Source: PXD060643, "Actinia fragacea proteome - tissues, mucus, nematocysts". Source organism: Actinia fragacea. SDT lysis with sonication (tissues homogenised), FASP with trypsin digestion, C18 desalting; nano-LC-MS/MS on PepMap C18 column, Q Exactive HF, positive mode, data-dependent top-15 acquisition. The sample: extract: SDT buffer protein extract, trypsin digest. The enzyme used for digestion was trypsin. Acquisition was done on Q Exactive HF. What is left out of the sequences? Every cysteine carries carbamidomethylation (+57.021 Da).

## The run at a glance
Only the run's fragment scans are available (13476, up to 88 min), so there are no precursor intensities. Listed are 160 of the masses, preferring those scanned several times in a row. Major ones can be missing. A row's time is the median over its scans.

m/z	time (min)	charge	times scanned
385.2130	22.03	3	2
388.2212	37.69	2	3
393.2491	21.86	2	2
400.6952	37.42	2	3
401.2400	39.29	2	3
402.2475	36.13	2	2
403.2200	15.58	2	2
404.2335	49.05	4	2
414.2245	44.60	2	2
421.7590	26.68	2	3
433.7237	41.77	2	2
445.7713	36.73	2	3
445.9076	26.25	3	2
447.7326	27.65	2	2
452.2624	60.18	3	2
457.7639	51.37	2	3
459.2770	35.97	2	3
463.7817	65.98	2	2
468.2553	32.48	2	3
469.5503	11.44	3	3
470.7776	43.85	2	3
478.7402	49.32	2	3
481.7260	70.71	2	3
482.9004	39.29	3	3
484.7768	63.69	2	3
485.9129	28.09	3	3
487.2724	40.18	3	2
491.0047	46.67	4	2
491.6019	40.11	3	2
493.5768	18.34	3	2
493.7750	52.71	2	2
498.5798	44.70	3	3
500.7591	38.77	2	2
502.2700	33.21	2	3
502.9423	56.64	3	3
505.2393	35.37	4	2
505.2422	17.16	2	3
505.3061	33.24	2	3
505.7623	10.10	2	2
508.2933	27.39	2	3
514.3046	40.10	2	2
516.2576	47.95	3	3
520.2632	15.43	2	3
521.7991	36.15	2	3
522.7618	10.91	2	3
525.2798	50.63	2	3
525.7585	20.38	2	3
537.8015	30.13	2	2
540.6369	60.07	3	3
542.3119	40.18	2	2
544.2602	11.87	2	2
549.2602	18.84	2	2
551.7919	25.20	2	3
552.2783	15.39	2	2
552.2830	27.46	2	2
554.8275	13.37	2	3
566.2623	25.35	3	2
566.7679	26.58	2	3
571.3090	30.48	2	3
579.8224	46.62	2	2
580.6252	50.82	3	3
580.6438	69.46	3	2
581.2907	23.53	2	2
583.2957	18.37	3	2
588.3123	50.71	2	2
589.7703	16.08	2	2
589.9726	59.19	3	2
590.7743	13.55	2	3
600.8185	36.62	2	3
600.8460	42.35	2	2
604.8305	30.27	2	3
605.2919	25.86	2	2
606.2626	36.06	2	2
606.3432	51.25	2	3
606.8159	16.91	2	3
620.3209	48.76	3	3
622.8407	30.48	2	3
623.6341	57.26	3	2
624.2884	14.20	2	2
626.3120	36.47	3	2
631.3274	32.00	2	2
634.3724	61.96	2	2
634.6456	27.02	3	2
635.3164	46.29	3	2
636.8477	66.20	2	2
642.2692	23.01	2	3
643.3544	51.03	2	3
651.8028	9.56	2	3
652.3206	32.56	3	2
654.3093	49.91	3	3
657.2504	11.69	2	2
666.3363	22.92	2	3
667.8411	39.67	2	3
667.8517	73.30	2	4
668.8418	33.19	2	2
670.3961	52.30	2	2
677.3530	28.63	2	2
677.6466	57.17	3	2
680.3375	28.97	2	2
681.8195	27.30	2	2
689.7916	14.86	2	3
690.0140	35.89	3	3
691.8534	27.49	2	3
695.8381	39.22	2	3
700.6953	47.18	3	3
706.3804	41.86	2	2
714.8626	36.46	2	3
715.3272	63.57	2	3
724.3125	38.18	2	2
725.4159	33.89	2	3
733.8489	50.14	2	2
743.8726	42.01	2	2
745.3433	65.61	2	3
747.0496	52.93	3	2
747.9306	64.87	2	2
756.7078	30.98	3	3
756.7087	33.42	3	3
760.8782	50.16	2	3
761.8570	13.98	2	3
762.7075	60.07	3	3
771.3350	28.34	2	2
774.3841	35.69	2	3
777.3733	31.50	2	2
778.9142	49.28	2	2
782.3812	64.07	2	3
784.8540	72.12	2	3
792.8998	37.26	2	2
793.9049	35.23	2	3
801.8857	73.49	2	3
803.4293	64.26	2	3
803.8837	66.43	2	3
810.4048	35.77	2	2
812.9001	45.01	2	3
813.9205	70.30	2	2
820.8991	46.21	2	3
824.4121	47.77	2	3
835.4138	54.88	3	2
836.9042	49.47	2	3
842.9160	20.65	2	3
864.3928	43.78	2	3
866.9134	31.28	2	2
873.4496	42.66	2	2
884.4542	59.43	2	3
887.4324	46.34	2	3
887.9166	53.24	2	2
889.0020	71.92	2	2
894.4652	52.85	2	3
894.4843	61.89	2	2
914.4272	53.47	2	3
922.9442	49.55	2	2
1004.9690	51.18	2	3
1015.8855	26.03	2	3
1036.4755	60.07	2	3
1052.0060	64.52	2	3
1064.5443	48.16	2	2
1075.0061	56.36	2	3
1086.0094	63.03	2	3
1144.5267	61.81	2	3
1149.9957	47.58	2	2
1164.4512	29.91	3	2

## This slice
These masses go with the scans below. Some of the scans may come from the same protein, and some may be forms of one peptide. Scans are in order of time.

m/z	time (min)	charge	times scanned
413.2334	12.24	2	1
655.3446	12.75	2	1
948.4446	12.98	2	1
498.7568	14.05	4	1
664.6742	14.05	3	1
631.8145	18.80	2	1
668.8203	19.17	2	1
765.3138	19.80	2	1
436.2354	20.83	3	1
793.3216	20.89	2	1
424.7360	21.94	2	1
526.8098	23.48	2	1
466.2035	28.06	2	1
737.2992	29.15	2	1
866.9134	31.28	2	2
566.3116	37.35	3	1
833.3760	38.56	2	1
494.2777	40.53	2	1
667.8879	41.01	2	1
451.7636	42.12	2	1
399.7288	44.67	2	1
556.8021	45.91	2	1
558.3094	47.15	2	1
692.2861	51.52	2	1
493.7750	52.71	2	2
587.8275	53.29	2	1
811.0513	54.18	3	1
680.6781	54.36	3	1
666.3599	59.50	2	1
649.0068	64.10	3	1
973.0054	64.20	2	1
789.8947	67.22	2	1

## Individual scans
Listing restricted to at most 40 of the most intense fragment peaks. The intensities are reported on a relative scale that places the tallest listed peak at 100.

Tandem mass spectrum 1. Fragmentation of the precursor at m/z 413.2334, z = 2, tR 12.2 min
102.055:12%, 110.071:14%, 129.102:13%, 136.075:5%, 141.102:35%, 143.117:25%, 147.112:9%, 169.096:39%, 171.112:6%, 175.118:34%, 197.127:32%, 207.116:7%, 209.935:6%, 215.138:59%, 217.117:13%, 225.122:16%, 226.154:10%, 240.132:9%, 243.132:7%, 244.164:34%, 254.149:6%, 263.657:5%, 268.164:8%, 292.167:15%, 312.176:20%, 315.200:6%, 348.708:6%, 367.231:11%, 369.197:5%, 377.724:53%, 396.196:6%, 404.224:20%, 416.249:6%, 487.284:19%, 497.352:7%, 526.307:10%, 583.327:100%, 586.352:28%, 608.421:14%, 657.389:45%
Fragment ions:
y1 175.118
y2 312.176
y4 526.307
y4^2 263.657
y5 583.327
y5^2 292.167
y6^2 348.708
b2 243.132
y3-17 396.196
b2-18 225.122
a1 102.055
a2 215.138
precursor-18^2 404.224
LG-28 internal 143.117
LG internal 171.112
imm(H) 110.071
Candidate peptides: {"ELGITHR": "85%"}
From: Amine oxidase (LOC116296883, A0A6P8HWT9, Actinia tenebrosa)

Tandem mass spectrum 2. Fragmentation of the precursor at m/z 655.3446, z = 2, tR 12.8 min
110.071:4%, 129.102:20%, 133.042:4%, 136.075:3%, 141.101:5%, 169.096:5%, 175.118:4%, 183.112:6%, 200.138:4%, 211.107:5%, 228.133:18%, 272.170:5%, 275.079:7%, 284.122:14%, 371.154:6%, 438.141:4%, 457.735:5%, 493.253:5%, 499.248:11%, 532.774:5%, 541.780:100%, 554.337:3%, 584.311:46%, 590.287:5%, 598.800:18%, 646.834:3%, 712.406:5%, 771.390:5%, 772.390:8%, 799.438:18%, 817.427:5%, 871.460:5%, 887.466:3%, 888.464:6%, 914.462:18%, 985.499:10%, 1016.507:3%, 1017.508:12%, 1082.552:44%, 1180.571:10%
Fragment ions:
y1 175.118
y2 272.170
y5 584.311
y6 712.406
y7 799.438
y8 914.462
y8^2 457.735
y9 985.499
y9^2 493.253
y10 1082.552
y10^2 541.780
y11^2 598.800
b2 228.133
y10-18^2 532.774
y11-17^2 590.287
b2-17 211.107
a2 200.138
precursor-17^2 646.834
PA-28 internal 141.101
PA internal 169.096
PAD internal 284.122
PADS internal 371.154
PADSK internal 499.248
Candidate peptides: {"INPADSKPNTPR": "99%"}
From: Serine/arginine-rich splicing factor 2 (LOC116296548, A0A6P8I620, Actinia tenebrosa)

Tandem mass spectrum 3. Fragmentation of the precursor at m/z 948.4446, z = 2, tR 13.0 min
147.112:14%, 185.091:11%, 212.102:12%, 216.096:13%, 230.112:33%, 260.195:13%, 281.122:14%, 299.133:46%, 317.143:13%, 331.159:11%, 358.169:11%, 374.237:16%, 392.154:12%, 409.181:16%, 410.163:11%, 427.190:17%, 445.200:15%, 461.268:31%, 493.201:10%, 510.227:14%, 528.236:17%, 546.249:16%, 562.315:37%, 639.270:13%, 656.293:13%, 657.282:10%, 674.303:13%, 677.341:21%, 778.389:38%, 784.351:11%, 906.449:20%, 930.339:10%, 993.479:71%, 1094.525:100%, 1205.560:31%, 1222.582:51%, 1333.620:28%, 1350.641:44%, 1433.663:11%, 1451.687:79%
Fragment ions:
y1 147.112
y2 260.195
y3 374.237
y4 461.268
y5 562.315
y6 677.341
y7 778.389
y8 906.449
y9 993.479
y10 1094.525
y11 1222.582
y12 1350.641
y13 1451.687
b3 216.096
b4 317.143
b5 445.200
b6 546.249
b7 674.303
y11-17 1205.560
y12-17 1333.620
b4-18 299.133
b5-18 427.190
b6-18 528.236
b7-18 656.293
b7-17 657.282
b8-18 784.351
TQ-18 internal 212.102
TQ internal 230.112
TTQ internal 331.159
QTQ internal 358.169
Candidate peptides: {"GGTTQTQQTSQTDTSNIK": "90%"}
From: Ubiquitin-associated protein 2-like isoform X1 (LOC116294621, A0A6P8HP15, Actinia tenebrosa)

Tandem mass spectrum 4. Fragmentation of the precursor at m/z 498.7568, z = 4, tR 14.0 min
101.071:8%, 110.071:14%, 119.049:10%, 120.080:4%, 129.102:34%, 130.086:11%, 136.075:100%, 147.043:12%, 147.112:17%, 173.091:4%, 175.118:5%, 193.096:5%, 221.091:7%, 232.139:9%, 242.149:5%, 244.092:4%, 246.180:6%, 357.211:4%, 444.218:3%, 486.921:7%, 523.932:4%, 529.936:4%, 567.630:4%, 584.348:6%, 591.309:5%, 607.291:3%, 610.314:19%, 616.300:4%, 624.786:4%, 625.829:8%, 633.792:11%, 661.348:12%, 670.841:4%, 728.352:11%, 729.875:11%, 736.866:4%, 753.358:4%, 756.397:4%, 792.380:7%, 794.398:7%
Fragment ions:
y1 147.112
y2 246.180
y12^2 625.829
y13^2 661.348
y14^2 729.875
y14^3 486.921
y15^2 794.398
y15^3 529.936
y16^3 567.630
y17^3 591.309
y18^3 610.314
b2 221.091
y1-18 129.102
y1-17 130.086
y3-17 357.211
a2 193.096
GAI internal 242.149
DQ internal 244.092
imm(Q) 101.071
imm(H) 110.071
imm(Y) 136.075
Candidate peptides: {"YGAIEHAHRPSAAAADQVK": "99%"}
From: Scaffold attachment factor B1-like isoform X1 (LOC116296390, A0A6P8I6C1, Actinia tenebrosa)

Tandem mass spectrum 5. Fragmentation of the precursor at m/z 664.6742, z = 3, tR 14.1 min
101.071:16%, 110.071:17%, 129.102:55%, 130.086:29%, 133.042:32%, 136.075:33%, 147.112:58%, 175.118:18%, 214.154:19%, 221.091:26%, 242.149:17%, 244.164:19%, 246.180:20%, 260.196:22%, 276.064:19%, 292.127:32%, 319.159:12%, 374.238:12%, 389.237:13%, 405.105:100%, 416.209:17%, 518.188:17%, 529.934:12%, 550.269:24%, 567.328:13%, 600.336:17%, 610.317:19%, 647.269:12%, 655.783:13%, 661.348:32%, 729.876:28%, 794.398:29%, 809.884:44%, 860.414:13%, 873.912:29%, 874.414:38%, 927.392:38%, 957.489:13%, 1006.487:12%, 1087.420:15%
Same neutral mass as scan 4, at another charge and at about the same time. Shared peaks include scan 4's b2, y1, y2, y13^2, y14^2, y15^2 and y18^3.
Fragment ions:
y1 147.112
y2 246.180
y3 374.238
y10 957.489
y13^2 661.348
y14^2 729.876
y15^2 794.398
y18^3 610.317
b2 221.091
b3 292.127
b16^2 809.884
b17^2 873.912
y1-18 129.102
y1-17 130.086
GAI internal 242.149
imm(Q) 101.071
imm(H) 110.071
imm(Y) 136.075
b17^2 13C 874.414
Candidate peptides: {"YGAIEHAHRPSAAAADQVK": "99%"}
From: Scaffold attachment factor B1-like isoform X1 (LOC116296390, A0A6P8I6C1, Actinia tenebrosa)

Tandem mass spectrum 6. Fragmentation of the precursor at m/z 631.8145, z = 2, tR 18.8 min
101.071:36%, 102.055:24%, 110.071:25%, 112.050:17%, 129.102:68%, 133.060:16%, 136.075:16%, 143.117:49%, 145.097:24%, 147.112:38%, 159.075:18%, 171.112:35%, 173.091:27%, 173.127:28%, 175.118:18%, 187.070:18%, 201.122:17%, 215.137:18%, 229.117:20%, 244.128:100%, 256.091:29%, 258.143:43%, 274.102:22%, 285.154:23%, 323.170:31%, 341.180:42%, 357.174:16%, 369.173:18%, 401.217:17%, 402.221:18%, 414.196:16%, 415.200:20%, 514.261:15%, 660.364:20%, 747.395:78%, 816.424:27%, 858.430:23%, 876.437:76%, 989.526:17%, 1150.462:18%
Fragment ions:
y1 147.112
y6 660.364
y7 747.395
y8 876.437
y9 989.526
b2 187.070
b3 274.102
y1-18 129.102
y8-18 858.430
b3-18 256.091
b4-18 369.173
a1 102.055
a2 159.075
GSI internal 258.143
imm(Q) 101.071
Candidate peptides: {"EGSIESSQNALK": "99%"}
From: Amine oxidase (LOC116296883, A0A6P8HWT9, Actinia tenebrosa)

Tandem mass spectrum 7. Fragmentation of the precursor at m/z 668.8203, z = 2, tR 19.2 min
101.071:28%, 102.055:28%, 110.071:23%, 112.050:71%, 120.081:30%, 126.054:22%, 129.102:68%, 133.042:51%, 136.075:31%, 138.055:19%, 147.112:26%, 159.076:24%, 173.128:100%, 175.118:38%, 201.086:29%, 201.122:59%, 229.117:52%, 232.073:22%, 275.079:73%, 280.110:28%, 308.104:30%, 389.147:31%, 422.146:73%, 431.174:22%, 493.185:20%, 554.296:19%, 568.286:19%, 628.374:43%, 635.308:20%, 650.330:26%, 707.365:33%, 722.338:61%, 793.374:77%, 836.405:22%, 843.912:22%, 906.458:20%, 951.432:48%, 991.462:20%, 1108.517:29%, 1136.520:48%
Fragment ions:
y1 175.118
y6 635.308
y7 722.338
y8 793.374
y9 906.458
y11 1108.517
b2 229.117
b4 431.174
a2 201.122
imm(Q) 101.071
Candidate peptides: {"IDSDLASSQASSR": "99%"}
From: Neurabin-1 (LOC116288073, A0A6P8H5B3, Actinia tenebrosa)

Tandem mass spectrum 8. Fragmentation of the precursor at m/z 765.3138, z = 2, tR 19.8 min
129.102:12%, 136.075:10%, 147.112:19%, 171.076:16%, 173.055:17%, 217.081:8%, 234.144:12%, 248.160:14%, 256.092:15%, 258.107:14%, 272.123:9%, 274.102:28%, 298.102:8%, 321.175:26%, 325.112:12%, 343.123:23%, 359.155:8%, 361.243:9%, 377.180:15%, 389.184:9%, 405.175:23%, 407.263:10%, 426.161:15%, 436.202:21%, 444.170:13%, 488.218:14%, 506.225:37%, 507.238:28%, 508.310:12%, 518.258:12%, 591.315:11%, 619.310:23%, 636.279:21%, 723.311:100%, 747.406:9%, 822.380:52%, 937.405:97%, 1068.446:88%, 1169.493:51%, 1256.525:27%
Fragment ions:
y1 147.112
y2 234.144
y3 321.175
y4 436.202
y5 507.238
y6 636.279
y7 723.311
y8 822.380
y9 937.405
y10 1068.446
y11 1169.493
y12 1256.525
b2 173.055
b3 274.102
y1-18 129.102
b3-18 256.092
b4-18 343.123
b5-18 444.170
DT internal 217.081
Candidate peptides: {"GDTSTMDVSEADSSK": "99%"}
From: Scaffold attachment factor B1-like isoform X1 (LOC116296390, A0A6P8I6C1, Actinia tenebrosa)

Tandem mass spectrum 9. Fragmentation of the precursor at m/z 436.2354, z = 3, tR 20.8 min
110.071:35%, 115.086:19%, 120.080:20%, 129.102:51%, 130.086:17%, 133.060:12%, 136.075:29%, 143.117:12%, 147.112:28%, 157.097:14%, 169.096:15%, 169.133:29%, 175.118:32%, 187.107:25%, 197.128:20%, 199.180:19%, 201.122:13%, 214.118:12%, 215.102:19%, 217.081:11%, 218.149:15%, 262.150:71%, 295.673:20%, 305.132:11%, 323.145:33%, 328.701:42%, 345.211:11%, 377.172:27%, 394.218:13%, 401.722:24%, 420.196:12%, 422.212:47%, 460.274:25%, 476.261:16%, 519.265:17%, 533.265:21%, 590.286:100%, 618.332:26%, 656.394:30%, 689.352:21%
Fragment ions:
y1 175.118
y2 262.150
y3 377.172
y5 533.265
y6 590.286
y7 689.352
b3 323.145
b4 422.212
b5 519.265
b6 618.332
b3-18 305.132
a4 394.218
VG-28 internal 129.102
VG internal 157.097
VP-28 internal 169.133
VD-28 internal 187.107
VP internal 197.128
VGG internal 214.118
VD internal 215.102
imm(H) 110.071
Candidate peptides: {"GQHVPVVGGVDSR": "99%"}
From: Scaffold attachment factor B1-like isoform X1 (LOC116296390, A0A6P8I6C1, Actinia tenebrosa)

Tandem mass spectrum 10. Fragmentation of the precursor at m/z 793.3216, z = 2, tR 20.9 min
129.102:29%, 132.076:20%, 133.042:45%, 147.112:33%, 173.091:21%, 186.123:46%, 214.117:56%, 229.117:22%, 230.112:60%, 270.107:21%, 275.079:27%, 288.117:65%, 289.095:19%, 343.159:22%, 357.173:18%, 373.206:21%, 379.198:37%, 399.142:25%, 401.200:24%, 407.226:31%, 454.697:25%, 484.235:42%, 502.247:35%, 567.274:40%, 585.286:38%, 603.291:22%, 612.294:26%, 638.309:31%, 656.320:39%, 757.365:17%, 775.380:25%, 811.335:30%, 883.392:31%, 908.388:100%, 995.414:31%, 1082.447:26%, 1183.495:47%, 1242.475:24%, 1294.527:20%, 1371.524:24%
Fragment ions:
y1 147.112
y3 379.198
y7 883.392
y10 1183.495
b3 275.079
y1-18 129.102
y8-17 995.414
y11-17 1294.527
imm(C(cam)) 133.042
Candidate peptides: {"GGCQGNENNFETMK": "90%"}
From: PI-actitoxin-Aeq3a-like (LOC116287538, A0A6P8HBL9, Actinia tenebrosa)
Likely also present: NVECSSPPYSECR, charge 2, m/z 792.82; its peaks: b2 214.117, b3 343.159, y6 811.335, y7 908.388, y9 1082.447, y10 1242.475, y11 1371.524

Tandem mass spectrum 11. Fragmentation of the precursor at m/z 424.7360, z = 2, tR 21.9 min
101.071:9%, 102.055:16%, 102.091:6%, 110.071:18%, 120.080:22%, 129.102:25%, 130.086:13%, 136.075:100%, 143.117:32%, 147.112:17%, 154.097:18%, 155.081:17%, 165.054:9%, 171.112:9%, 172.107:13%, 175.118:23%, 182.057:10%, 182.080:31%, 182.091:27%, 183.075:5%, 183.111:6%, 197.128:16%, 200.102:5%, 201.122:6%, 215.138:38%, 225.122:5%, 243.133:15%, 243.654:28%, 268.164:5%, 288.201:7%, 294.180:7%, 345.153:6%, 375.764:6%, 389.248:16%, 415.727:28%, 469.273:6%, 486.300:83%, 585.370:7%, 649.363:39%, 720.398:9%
Fragment ions:
y1 175.118
y2 288.201
y3 389.248
y4 486.300
y4^2 243.654
y5 649.363
y6 720.398
b2 200.102
y4-17 469.273
b2-18 182.091
b2-17 183.075
b3-18 345.153
a1 101.071
a2 172.107
precursor-18^2 415.727
TL-18 internal 197.128
TL internal 215.138
imm(Y) 136.075
Candidate peptides: {"QAYPTLR": "99%"}
From: Amine oxidase (LOC116296883, A0A6P8HWT9, Actinia tenebrosa)

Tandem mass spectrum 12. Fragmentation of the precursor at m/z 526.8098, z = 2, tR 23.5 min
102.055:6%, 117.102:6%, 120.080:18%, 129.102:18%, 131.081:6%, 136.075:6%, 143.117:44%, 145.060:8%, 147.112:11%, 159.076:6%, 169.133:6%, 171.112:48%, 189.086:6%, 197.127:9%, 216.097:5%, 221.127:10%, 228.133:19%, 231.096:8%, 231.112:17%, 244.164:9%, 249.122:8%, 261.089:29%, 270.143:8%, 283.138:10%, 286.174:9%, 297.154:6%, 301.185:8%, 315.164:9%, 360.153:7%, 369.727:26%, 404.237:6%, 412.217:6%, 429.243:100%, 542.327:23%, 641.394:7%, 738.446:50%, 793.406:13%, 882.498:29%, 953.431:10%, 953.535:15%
Fragment ions:
y1 147.112
y4 429.243
y5 542.327
y6 641.394
y7 738.446
y7^2 369.727
y9 882.498
y10 953.535
b2 171.112
b3 228.133
b4 315.164
b5 412.217
y1-18 129.102
y8-18^2 404.237
b4-18 297.154
a2 143.117
GS internal 145.060
PV-28 internal 169.133
PV internal 197.127
AGS internal 216.097
PGQ internal 283.138
Candidate peptides: {"VAGSPVLPGQK": "99%"}
From: Amine oxidase (LOC116296883, A0A6P8HWT9, Actinia tenebrosa)

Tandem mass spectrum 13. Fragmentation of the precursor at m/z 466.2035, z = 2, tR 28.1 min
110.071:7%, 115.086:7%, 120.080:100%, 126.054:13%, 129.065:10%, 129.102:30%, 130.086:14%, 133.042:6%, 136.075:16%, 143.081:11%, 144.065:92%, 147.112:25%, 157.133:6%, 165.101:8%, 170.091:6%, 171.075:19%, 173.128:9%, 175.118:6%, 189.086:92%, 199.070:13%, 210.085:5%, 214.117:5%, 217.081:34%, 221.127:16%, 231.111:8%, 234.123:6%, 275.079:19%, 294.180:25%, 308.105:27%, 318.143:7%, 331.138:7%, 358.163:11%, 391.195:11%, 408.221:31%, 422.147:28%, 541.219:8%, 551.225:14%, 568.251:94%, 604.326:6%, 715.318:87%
Fragment ions:
y1 147.112
y2 294.180
y3 408.221
y4 568.251
y5 715.318
y5^2 358.163
b2 217.081
y1-18 129.102
y1-17 130.086
y3-17 391.195
y4-17 551.225
b2-18 199.070
a2 189.086
CN internal 275.079
FC internal 308.105
FCN internal 422.147
imm(F) 120.080
imm(C(cam)) 133.042
Candidate peptides: {"DTFCNFK": "99%"}
From: Amine oxidase (LOC116296883, A0A6P8HWT9, Actinia tenebrosa)

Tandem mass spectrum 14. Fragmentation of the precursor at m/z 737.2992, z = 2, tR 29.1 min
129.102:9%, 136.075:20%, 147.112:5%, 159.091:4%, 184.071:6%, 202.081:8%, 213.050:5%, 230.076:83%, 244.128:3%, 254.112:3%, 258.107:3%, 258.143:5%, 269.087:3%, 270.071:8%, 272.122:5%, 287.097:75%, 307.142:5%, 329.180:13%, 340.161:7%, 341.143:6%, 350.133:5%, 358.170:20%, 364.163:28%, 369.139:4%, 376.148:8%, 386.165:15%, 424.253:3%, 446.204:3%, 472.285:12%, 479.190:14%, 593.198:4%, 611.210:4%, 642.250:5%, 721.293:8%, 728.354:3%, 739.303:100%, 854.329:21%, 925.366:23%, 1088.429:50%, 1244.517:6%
Fragment ions:
y1 147.112
y2 307.142
y3 364.163
y4 479.190
y5 642.250
y6 739.303
y7 854.329
y8 925.366
y9 1088.429
y11 1244.517
b2 230.076
b3 287.097
b4 386.165
y1-18 129.102
y6-18 721.293
b2-17 213.050
b3-18 269.087
b3-17 270.071
b4-17 369.139
a2 202.081
a4 358.170
DGV internal 272.122
YAD internal 350.133
DPY internal 376.148
PYDGC internal 593.198
imm(Y) 136.075
Candidate peptides: {"NDGVYADPYDGCK": "99%"}
From: Amine oxidase (LOC116296883, A0A6P8HWT9, Actinia tenebrosa)

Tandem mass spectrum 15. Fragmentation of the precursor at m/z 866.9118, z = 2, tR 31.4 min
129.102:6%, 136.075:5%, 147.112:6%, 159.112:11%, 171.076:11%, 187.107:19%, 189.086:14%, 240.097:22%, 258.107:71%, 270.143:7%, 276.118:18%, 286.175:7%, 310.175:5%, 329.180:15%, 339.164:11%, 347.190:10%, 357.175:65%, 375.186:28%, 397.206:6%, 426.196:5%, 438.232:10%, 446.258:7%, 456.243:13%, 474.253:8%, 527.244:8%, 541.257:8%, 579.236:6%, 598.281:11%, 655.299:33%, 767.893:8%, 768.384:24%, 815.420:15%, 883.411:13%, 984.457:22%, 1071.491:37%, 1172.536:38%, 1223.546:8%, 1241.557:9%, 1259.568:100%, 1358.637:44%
Fragment ions:
y1 147.112
y2 310.175
y3 397.206
y5 541.257
y6 598.281
y7 655.299
y8 768.384
y9 883.411
y10 984.457
y11 1071.491
y12 1172.536
y13 1259.568
y14 1358.637
b2 189.086
b3 276.118
b4 375.186
b5 474.253
y1-18 129.102
y11-18^2 527.244
y13-18 1241.557
b2-18 171.076
b3-18 258.107
b4-18 357.175
b5-18 456.243
a4 347.190
a5 446.258
SV-28 internal 159.112
SV internal 187.107
SVV internal 286.175
imm(Y) 136.075
Candidate peptides: {"STSVVSTSTDLGGGSSYK": "99%"}
From: Ubiquitin-associated protein 2-like isoform X1 (LOC116294621, A0A6P8HP15, Actinia tenebrosa)

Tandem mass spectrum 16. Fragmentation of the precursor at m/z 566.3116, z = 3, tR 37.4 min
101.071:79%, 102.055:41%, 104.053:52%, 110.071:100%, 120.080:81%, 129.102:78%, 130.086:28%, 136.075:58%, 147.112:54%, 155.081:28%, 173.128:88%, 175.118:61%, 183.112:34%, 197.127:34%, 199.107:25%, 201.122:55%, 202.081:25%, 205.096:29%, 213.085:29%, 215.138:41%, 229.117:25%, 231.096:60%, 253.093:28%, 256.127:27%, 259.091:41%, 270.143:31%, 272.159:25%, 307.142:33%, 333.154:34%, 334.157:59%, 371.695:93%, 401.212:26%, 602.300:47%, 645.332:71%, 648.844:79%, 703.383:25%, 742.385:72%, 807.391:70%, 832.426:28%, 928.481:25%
Fragment ions:
y1 147.112
y8 928.481
y12^2 648.844
b2 201.122
y1-18 129.102
y1-17 130.086
b2-18 183.112
b3-18 270.143
a2 173.128
PSA internal 256.127
SAL internal 272.159
imm(Q) 101.071
imm(E) 102.055
Candidate peptides: {"VTSLPSALDQEVGRPK": "90%"}
From: Neurabin-1 (LOC116288073, A0A6P8H5B3, Actinia tenebrosa)

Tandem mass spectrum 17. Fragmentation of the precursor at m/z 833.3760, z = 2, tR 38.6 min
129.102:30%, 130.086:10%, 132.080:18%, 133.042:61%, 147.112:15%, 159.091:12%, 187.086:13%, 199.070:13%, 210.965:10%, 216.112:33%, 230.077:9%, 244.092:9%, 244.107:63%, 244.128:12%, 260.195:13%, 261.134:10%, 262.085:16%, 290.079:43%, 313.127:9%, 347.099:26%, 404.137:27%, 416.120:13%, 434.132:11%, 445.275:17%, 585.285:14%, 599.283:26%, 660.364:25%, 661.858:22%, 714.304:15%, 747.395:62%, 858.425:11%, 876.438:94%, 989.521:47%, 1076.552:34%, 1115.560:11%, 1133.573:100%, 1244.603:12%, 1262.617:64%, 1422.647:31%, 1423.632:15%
Compared with scan 6, this peptide measures about 403.12 Da heavier. Recurring here: scan 6's y1, y6, y7, y8 and y9.
Fragment ions:
y1 147.112
y2 260.195
y4 445.275
y6 660.364
y7 747.395
y8 876.438
y9 989.521
y10 1076.552
y11 1133.573
y12 1262.617
y13 1422.647
b2 244.107
b3 404.137
y1-18 129.102
y1-17 130.086
y8-18 858.425
y11-18 1115.560
y12-18 1244.603
a2 216.112
CE-28 internal 262.085
CE internal 290.079
CEG internal 347.099
CEGS internal 434.132
imm(C(cam)) 133.042
imm(W) 159.091
Candidate peptides: {"GWCEGSIESSQNALK": "90%"}
From: Amine oxidase (LOC116296883, A0A6P8HWT9, Actinia tenebrosa)

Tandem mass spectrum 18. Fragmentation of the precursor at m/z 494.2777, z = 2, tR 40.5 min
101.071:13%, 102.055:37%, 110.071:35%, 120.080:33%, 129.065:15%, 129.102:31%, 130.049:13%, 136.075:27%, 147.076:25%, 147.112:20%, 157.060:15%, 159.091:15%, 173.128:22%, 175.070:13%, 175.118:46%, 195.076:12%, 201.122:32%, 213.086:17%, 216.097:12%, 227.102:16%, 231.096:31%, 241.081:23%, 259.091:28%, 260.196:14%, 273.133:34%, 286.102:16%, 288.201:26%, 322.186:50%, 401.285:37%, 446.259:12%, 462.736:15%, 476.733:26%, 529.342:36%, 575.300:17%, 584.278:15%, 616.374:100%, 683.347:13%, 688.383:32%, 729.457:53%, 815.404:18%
Fragment ions:
y1 175.118
y2 288.201
y3 401.285
y4 529.342
y5 616.374
y6 729.457
b2 259.091
b2-18 241.081
a1 102.055
a2 231.096
imm(Q) 101.071
Candidate peptides: {"EELSQLIR": "99%"}
From: Amine oxidase (LOC116296883, A0A6P8HWT9, Actinia tenebrosa)

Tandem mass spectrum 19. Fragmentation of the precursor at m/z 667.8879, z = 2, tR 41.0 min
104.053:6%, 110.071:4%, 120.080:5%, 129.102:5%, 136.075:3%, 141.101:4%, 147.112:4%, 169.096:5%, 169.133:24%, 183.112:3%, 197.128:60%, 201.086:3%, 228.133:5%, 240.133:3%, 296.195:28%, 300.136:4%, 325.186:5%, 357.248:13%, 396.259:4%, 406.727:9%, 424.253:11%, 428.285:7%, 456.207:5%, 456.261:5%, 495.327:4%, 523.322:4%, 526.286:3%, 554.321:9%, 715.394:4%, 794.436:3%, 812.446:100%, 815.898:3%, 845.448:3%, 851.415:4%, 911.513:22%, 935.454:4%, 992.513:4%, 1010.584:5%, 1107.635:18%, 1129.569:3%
Fragment ions:
y1 147.112
y3 357.248
y4 428.285
y7 715.394
y8 812.446
y8^2 406.727
y9 911.513
y9^2 456.261
y10 1010.584
y11 1107.635
y11^2 554.321
b3 228.133
b4 325.186
b5 424.253
b6 523.322
y1-18 129.102
y8-18 794.436
a5 396.259
a6 495.327
AP-28 internal 141.101
AP internal 169.096
VP-28 internal 169.133
VP internal 197.128
EA internal 201.086
VPV internal 296.195
PGTEA internal 456.207
Candidate peptides: {"AGVPVVPGTEAPIK": "99%"}
From: Pyruvate carboxylase (LOC116302224, A0A6P8IKJ8, Actinia tenebrosa)

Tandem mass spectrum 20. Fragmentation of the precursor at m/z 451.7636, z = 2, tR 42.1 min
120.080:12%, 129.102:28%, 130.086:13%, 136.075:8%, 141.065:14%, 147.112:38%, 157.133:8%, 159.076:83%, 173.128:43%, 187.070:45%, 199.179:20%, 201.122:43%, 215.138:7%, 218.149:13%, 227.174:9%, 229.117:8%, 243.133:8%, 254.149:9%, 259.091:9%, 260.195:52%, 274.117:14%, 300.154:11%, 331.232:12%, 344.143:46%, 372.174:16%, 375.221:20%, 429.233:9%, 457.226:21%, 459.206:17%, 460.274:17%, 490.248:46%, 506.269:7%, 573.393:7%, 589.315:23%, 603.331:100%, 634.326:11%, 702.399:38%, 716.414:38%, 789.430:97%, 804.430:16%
Fragment ions: no ion series assigned
Candidate peptides: none found

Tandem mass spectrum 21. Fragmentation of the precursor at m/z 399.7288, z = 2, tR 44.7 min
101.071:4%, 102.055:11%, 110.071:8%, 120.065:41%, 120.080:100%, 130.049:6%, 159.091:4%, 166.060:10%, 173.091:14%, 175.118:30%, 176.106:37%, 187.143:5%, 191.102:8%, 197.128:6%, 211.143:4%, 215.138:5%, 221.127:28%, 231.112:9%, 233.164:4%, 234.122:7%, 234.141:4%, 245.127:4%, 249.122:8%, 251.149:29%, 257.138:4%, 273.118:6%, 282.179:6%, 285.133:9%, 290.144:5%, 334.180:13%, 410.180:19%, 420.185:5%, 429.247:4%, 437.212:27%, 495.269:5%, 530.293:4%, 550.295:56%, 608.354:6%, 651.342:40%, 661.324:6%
Fragment ions: no ion series assigned
Candidate peptides: no peptide assigned

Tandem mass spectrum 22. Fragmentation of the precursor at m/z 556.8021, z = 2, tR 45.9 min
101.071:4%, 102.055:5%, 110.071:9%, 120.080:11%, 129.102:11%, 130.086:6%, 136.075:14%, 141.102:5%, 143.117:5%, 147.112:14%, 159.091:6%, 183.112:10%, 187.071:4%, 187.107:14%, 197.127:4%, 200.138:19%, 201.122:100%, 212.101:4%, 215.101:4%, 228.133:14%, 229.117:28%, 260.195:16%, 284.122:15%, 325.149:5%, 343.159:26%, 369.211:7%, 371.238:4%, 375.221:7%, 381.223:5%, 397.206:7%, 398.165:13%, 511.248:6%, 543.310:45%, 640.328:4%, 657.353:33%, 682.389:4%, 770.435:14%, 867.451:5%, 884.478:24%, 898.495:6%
Fragment ions:
y1 147.112
y2 260.195
y3 375.221
y5 543.310
y6 657.353
y7 770.435
y8 884.478
b2 229.117
b3 343.159
y1-18 129.102
y1-17 130.086
y6-17 640.328
y8-17 867.451
b3-18 325.149
a2 201.122
AD internal 187.071
LN-28 internal 200.138
NP internal 212.101
LN internal 228.133
PAD internal 284.122
PADI internal 397.206
NPAD internal 398.165
Candidate peptides: {"DLNINPADIK": "99%"}
From: Probable glycerol kinase (LOC116303129, A0A6P8INL1, Actinia tenebrosa)

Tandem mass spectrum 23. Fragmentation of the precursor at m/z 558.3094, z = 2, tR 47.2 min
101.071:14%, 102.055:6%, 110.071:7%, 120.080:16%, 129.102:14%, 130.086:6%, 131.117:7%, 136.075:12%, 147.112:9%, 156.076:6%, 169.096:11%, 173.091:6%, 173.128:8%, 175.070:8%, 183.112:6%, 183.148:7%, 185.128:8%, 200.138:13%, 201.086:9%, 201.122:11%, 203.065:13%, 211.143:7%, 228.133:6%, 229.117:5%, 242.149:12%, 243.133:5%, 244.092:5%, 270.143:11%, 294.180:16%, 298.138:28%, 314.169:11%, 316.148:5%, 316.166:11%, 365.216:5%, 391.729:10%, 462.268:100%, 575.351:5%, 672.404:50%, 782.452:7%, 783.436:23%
Fragment ions:
y1 147.112
y2 294.180
y3 365.216
y4 462.268
y5 575.351
y6 672.404
b2 203.065
b3 316.148
y1-18 129.102
y1-17 130.086
y7-17 783.436
b3-18 298.138
a2 175.070
PA internal 169.096
SI-28 internal 173.128
SI-18 internal 183.112
PI-28 internal 183.148
SI internal 201.122
PI internal 211.143
IQ internal 242.149
PAF internal 316.166
imm(Q) 101.071
imm(F) 120.080
Candidate peptides: {"DSIQPIPAFK": "99%"}
From: Amine oxidase (LOC116296883, A0A6P8HWT9, Actinia tenebrosa)

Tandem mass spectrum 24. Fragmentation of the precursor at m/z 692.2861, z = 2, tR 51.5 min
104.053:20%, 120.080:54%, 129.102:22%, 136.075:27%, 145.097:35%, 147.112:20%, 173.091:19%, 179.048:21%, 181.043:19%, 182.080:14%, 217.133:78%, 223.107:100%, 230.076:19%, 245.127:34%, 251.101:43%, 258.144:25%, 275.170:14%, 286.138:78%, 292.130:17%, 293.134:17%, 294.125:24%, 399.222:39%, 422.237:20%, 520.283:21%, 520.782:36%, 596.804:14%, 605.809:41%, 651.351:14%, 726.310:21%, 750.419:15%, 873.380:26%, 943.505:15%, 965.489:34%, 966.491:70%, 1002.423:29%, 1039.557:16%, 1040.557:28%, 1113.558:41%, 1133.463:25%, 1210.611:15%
Fragment ions:
y1 147.112
y6 726.310
y7 873.380
y8 1002.423
y9 1133.463
b2 251.101
y1-18 129.102
a2 223.107
imm(M) 104.053
imm(F) 120.080
imm(Y) 136.075
Candidate peptides: {"SYMEFTEMSMK": "99%"}
From: Amine oxidase (LOC116296883, A0A6P8HWT9, Actinia tenebrosa)

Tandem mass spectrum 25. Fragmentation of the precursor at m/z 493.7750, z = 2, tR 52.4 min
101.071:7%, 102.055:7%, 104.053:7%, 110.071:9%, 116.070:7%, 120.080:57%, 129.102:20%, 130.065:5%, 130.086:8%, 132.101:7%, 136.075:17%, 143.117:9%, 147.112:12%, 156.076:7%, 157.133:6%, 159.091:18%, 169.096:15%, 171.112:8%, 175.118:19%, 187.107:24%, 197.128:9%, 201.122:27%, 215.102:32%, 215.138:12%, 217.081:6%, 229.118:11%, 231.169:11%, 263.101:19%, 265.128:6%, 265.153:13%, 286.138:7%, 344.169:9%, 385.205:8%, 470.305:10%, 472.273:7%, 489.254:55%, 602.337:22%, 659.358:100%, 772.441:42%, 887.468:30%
Fragment ions:
y1 175.118
y4 489.254
y5 602.337
y6 659.358
y7 772.441
y8 887.468
b2 215.102
b4 385.205
y2-17 344.169
a2 187.107
IG-28 internal 143.117
IG internal 171.112
DI-28 internal 201.122
DI internal 229.118
DIG internal 286.138
imm(W) 159.091
Candidate peptides: {"VDIGLGAWR": "99%"}
From: Amine oxidase (LOC116296883, A0A6P8HWT9, Actinia tenebrosa)

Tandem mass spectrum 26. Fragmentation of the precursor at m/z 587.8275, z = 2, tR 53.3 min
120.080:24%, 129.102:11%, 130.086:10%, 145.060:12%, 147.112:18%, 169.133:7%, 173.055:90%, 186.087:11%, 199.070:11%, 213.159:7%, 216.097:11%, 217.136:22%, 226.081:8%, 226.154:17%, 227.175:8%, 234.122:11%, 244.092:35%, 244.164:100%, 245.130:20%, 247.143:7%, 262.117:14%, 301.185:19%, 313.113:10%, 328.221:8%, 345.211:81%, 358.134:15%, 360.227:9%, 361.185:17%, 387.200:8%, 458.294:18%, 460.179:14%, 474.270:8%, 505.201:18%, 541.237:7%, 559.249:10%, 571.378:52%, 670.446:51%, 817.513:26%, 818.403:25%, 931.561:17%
Fragment ions:
y1 147.112
y2 244.164
y3 345.211
y4 458.294
y5 571.378
y6 670.446
y7 817.513
y8 931.561
b2 173.055
b3 244.092
b4 358.134
b5 505.201
y1-18 129.102
y1-17 130.086
y2-18 226.154
b3-18 226.081
a2 145.060
a3 216.097
AN internal 186.087
VL internal 213.159
LI internal 227.175
NF-28 internal 234.122
FV internal 247.143
NF internal 262.117
LIT internal 328.221
FVL internal 360.227
NFV internal 361.185
NFVL internal 474.270
imm(F) 120.080
Candidate peptides: {"DGANFVLITPK": "99%"}
From: Amine oxidase (LOC116296883, A0A6P8HWT9, Actinia tenebrosa)

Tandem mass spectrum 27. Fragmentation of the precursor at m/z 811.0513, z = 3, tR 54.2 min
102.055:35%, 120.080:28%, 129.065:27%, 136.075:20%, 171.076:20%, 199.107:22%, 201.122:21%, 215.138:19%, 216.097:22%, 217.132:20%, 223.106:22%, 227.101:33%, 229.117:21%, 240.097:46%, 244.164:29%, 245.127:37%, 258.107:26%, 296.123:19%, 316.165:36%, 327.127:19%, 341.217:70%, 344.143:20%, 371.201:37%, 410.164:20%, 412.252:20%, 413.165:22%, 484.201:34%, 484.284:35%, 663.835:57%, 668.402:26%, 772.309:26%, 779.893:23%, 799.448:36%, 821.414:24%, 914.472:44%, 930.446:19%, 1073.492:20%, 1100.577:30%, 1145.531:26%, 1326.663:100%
Fragment ions:
y3 371.201
y4 484.284
y6 668.402
y7 799.448
y8 914.472
y10 1100.577
y12 1326.663
y12^2 663.835
y15^2 821.414
b2 258.107
b2-18 240.097
b3-18 327.127
b7-18 772.309
a1 102.055
TP internal 199.107
QS internal 216.097
PF-28 internal 217.132
PE internal 227.101
PF internal 245.127
PFA internal 316.165
imm(F) 120.080
Candidate peptides: {"EQSTENTPFAPESVDMAIIHSK": "90%"}
From: Ubiquitin-associated protein 2-like isoform X1 (LOC116294621, A0A6P8HP15, Actinia tenebrosa)

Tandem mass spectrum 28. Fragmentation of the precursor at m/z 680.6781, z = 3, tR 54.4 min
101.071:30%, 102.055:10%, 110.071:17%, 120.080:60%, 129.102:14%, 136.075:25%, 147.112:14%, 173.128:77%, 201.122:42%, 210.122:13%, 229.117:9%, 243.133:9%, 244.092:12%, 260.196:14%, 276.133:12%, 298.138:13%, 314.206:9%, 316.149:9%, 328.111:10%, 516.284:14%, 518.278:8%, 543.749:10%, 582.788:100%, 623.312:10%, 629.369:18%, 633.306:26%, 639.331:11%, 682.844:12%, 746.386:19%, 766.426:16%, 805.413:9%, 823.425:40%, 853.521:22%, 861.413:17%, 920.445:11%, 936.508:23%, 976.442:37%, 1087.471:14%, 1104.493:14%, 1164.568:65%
Fragment ions:
y1 147.112
y2 260.196
y4 518.278
y5 633.306
y6 746.386
y7 861.413
y8 976.442
y9 1104.493
y16^2 920.445
b2 201.122
b3 314.206
b8 823.425
b9 936.508
y1-18 129.102
y9-17 1087.471
y9-18^2 543.749
b8-18 805.413
a2 173.128
DL internal 229.117
EL internal 243.133
QD internal 244.092
imm(Q) 101.071
imm(E) 102.055
imm(H) 110.071
Candidate peptides: {"SLIVHTDGIQDDLDEELK": "99%"}
From: Scaffold attachment factor B1-like isoform X1 (LOC116296390, A0A6P8I6C1, Actinia tenebrosa)

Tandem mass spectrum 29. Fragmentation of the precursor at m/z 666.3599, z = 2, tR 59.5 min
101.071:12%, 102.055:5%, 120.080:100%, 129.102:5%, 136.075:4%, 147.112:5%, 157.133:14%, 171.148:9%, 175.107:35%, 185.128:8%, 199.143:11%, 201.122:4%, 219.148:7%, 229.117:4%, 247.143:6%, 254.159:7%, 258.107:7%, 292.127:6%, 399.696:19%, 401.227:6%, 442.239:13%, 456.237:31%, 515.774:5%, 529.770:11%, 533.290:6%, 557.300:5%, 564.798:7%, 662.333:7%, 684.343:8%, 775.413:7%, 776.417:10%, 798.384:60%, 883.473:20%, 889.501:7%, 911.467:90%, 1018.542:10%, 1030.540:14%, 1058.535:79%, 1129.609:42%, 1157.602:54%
Fragment ions:
y2 175.107
b2 254.159
b3 401.227
b6 684.343
b7 798.384
b7^2 399.696
b8 911.467
b8^2 456.237
b9 1058.535
b9^2 529.770
b10 1157.602
a8 883.473
a9 1030.540
a10 1129.609
VV-28 internal 171.148
VV internal 199.143
FV-28 internal 219.148
FV internal 247.143
imm(E) 102.055
imm(F) 120.080
Candidate peptides: {"RPFPGENIFVVG": "99%"}
From: Amine oxidase (LOC116296883, A0A6P8HWT9, Actinia tenebrosa)

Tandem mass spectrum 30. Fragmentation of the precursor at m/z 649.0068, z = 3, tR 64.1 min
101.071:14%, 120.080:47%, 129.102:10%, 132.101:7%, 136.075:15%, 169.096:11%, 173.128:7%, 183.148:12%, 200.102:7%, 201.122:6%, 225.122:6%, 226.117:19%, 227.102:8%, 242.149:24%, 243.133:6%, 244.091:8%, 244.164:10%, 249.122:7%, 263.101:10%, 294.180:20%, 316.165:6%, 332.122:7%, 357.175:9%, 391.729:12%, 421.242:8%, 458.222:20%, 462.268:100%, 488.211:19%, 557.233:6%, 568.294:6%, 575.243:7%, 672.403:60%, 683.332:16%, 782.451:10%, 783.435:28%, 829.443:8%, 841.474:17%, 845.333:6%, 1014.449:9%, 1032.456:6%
Relative to scan 23, the neutral mass is about 829.39 Da heavier. The peaks in common include scan 23's y2, y4 and y6. Moved by the same mass: scan 23's b2 to 1032.456 (b9 here).
Fragment ions:
y2 294.180
y4 462.268
y6 672.403
b2 242.149
b3 357.175
b4 458.222
b6 683.332
b9 1032.456
y1-18 129.102
y7-17 783.435
b2-17 225.122
b9-18 1014.449
PA internal 169.096
SI-28 internal 173.128
SI internal 201.122
PQ internal 226.117
QD internal 244.091
FD internal 263.101
PAF internal 316.165
PQFD internal 488.211
PQFDS internal 575.243
imm(Q) 101.071
imm(F) 120.080
Candidate peptides: {"IQDTPQFDSIQPIPAFK": "99%"}
From: Amine oxidase (LOC116296883, A0A6P8HWT9, Actinia tenebrosa)

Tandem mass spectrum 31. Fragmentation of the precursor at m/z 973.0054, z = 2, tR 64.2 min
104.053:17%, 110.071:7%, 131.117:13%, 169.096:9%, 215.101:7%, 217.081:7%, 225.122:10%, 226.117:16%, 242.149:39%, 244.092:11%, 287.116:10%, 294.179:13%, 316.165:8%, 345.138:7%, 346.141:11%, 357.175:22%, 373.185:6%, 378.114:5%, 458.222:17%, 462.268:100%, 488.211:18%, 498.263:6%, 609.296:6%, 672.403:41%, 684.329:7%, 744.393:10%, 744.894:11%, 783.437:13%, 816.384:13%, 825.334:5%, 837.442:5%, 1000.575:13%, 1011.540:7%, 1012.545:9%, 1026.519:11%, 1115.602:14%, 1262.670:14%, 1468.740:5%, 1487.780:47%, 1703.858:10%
The same neutral mass as scan 30, in a different charge state and at about the same time. Shared peaks include that scan's b2, b3, b4, y2, y4 and y6.
Fragment ions:
y2 294.179
y4 462.268
y6 672.403
y9 1000.575
y10 1115.602
y11 1262.670
y13 1487.780
y13^2 744.393
y15 1703.858
b2 242.149
b3 357.175
b4 458.222
y7-17 783.437
b2-17 225.122
PA internal 169.096
DT internal 217.081
PQ internal 226.117
QD internal 244.092
PAF internal 316.165
QDT internal 345.138
PQF internal 373.185
PQFD internal 488.211
y13^2 13C 744.894
Candidate peptides: {"IQDTPQFDSIQPIPAFK": "99%"}
From: Amine oxidase (LOC116296883, A0A6P8HWT9, Actinia tenebrosa)

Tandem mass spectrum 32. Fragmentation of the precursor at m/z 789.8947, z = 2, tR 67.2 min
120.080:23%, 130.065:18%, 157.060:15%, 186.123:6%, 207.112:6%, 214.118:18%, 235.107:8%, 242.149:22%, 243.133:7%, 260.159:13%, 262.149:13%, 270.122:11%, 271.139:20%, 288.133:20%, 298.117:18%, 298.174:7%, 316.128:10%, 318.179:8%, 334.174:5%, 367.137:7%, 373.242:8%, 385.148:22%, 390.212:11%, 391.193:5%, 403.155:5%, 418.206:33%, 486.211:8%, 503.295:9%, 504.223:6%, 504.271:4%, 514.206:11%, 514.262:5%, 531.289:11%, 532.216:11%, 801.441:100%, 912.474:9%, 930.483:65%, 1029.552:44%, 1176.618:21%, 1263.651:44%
Fragment ions:
y2 262.149
y3 391.193
y4 504.271
y7 801.441
y8 930.483
y9 1029.552
y10 1176.618
y11 1263.651
b2 316.128
b3 403.155
y8-18 912.474
b2-18 298.117
b3-18 385.148
b4-18 532.216
a2 288.133
SF-28 internal 207.112
SF internal 235.107
IE internal 243.133
PSL internal 298.174
SFV internal 334.174
imm(F) 120.080
Candidate peptides: {"EWSFVEPSLIESR": "99%"}
From: Amine oxidase (LOC116296883, A0A6P8HWT9, Actinia tenebrosa)

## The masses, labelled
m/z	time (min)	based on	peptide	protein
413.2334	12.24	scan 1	ELGITHR	Amine oxidase (A0A6P8HWT9)
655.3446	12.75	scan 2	INPADSKPNTPR	Serine/arginine-rich splicing factor 2 (A0A6P8I620)
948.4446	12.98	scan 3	GGTTQTQQTSQTDTSNIK	Ubiquitin-associated protein 2-like isoform X1 (A0A6P8HP15)
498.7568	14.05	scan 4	YGAIEHAHRPSAAAADQVK	Scaffold attachment factor B1-like isoform X1 (A0A6P8I6C1)
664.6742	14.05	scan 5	YGAIEHAHRPSAAAADQVK	Scaffold attachment factor B1-like isoform X1 (A0A6P8I6C1)
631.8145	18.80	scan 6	EGSIESSQNALK	Amine oxidase (A0A6P8HWT9)
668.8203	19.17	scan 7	IDSDLASSQASSR	Neurabin-1 (A0A6P8H5B3)
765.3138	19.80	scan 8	GDTSTMDVSEADSSK	Scaffold attachment factor B1-like isoform X1 (A0A6P8I6C1)
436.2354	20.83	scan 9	GQHVPVVGGVDSR	Scaffold attachment factor B1-like isoform X1 (A0A6P8I6C1)
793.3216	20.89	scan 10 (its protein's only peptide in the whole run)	GGCQGNENNFETMK	PI-actitoxin-Aeq3a-like (A0A6P8HBL9) (rests on one peptide)
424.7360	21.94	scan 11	QAYPTLR	Amine oxidase (A0A6P8HWT9)
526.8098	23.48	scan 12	VAGSPVLPGQK	Amine oxidase (A0A6P8HWT9)
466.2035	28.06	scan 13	DTFCNFK	Amine oxidase (A0A6P8HWT9)
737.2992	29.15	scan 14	NDGVYADPYDGCK	Amine oxidase (A0A6P8HWT9)
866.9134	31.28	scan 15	STSVVSTSTDLGGGSSYK	Ubiquitin-associated protein 2-like isoform X1 (A0A6P8HP15)
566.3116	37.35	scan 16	VTSLPSALDQEVGRPK	Neurabin-1 (A0A6P8H5B3)
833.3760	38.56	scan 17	GWCEGSIESSQNALK	Amine oxidase (A0A6P8HWT9)
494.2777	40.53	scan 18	EELSQLIR	Amine oxidase (A0A6P8HWT9)
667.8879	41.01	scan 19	AGVPVVPGTEAPIK	Pyruvate carboxylase (A0A6P8IKJ8)
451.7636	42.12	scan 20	not assigned	-
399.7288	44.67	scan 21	not assigned	-
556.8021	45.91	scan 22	DLNINPADIK	Probable glycerol kinase (A0A6P8INL1)
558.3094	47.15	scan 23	DSIQPIPAFK	Amine oxidase (A0A6P8HWT9)
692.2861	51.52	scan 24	SYMEFTEMSMK	Amine oxidase (A0A6P8HWT9)
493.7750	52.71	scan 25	VDIGLGAWR	Amine oxidase (A0A6P8HWT9)
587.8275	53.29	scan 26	DGANFVLITPK	Amine oxidase (A0A6P8HWT9)
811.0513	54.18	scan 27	EQSTENTPFAPESVDMAIIHSK	Ubiquitin-associated protein 2-like isoform X1 (A0A6P8HP15)
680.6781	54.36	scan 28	SLIVHTDGIQDDLDEELK	Scaffold attachment factor B1-like isoform X1 (A0A6P8I6C1)
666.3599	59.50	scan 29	RPFPGENIFVVG	Amine oxidase (A0A6P8HWT9)
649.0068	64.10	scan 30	IQDTPQFDSIQPIPAFK	Amine oxidase (A0A6P8HWT9)
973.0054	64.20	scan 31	IQDTPQFDSIQPIPAFK	Amine oxidase (A0A6P8HWT9)
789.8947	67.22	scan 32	EWSFVEPSLIESR	Amine oxidase (A0A6P8HWT9)

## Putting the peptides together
- Scans 1, 6, 11, 12, 13, 14, 17, 18, 23, 24, 25, 26, 29, 30, 31 and 32: 15 peptides of Amine oxidase (LOC116296883, A0A6P8HWT9, Actinia tenebrosa). These scans cover residues 27-46, 140-148, 162-181, 193-199, 265-275, 317-327, 355-371, 386-396, 496-507, 515-529 and 550-557 of its 564 residues.
- Scans 3, 15 and 27: 3 peptides of Ubiquitin-associated protein 2-like isoform X1 (LOC116294621, A0A6P8HP15, Actinia tenebrosa). These scans cover residues 3-20, 313-334 and 883-900 of its 1006 residues.
- Scans 4, 5, 8, 9 and 28: 4 peptides of Scaffold attachment factor B1-like isoform X1 (LOC116296390, A0A6P8I6C1, Actinia tenebrosa). These scans cover residues 257-271, 279-296 and 987-1018 of its 1158 residues.
- Scans 7 and 16: 2 peptides of Neurabin-1 (LOC116288073, A0A6P8H5B3, Actinia tenebrosa). These scans cover residues 1016-1031 and 1058-1070 of its 1265 residues.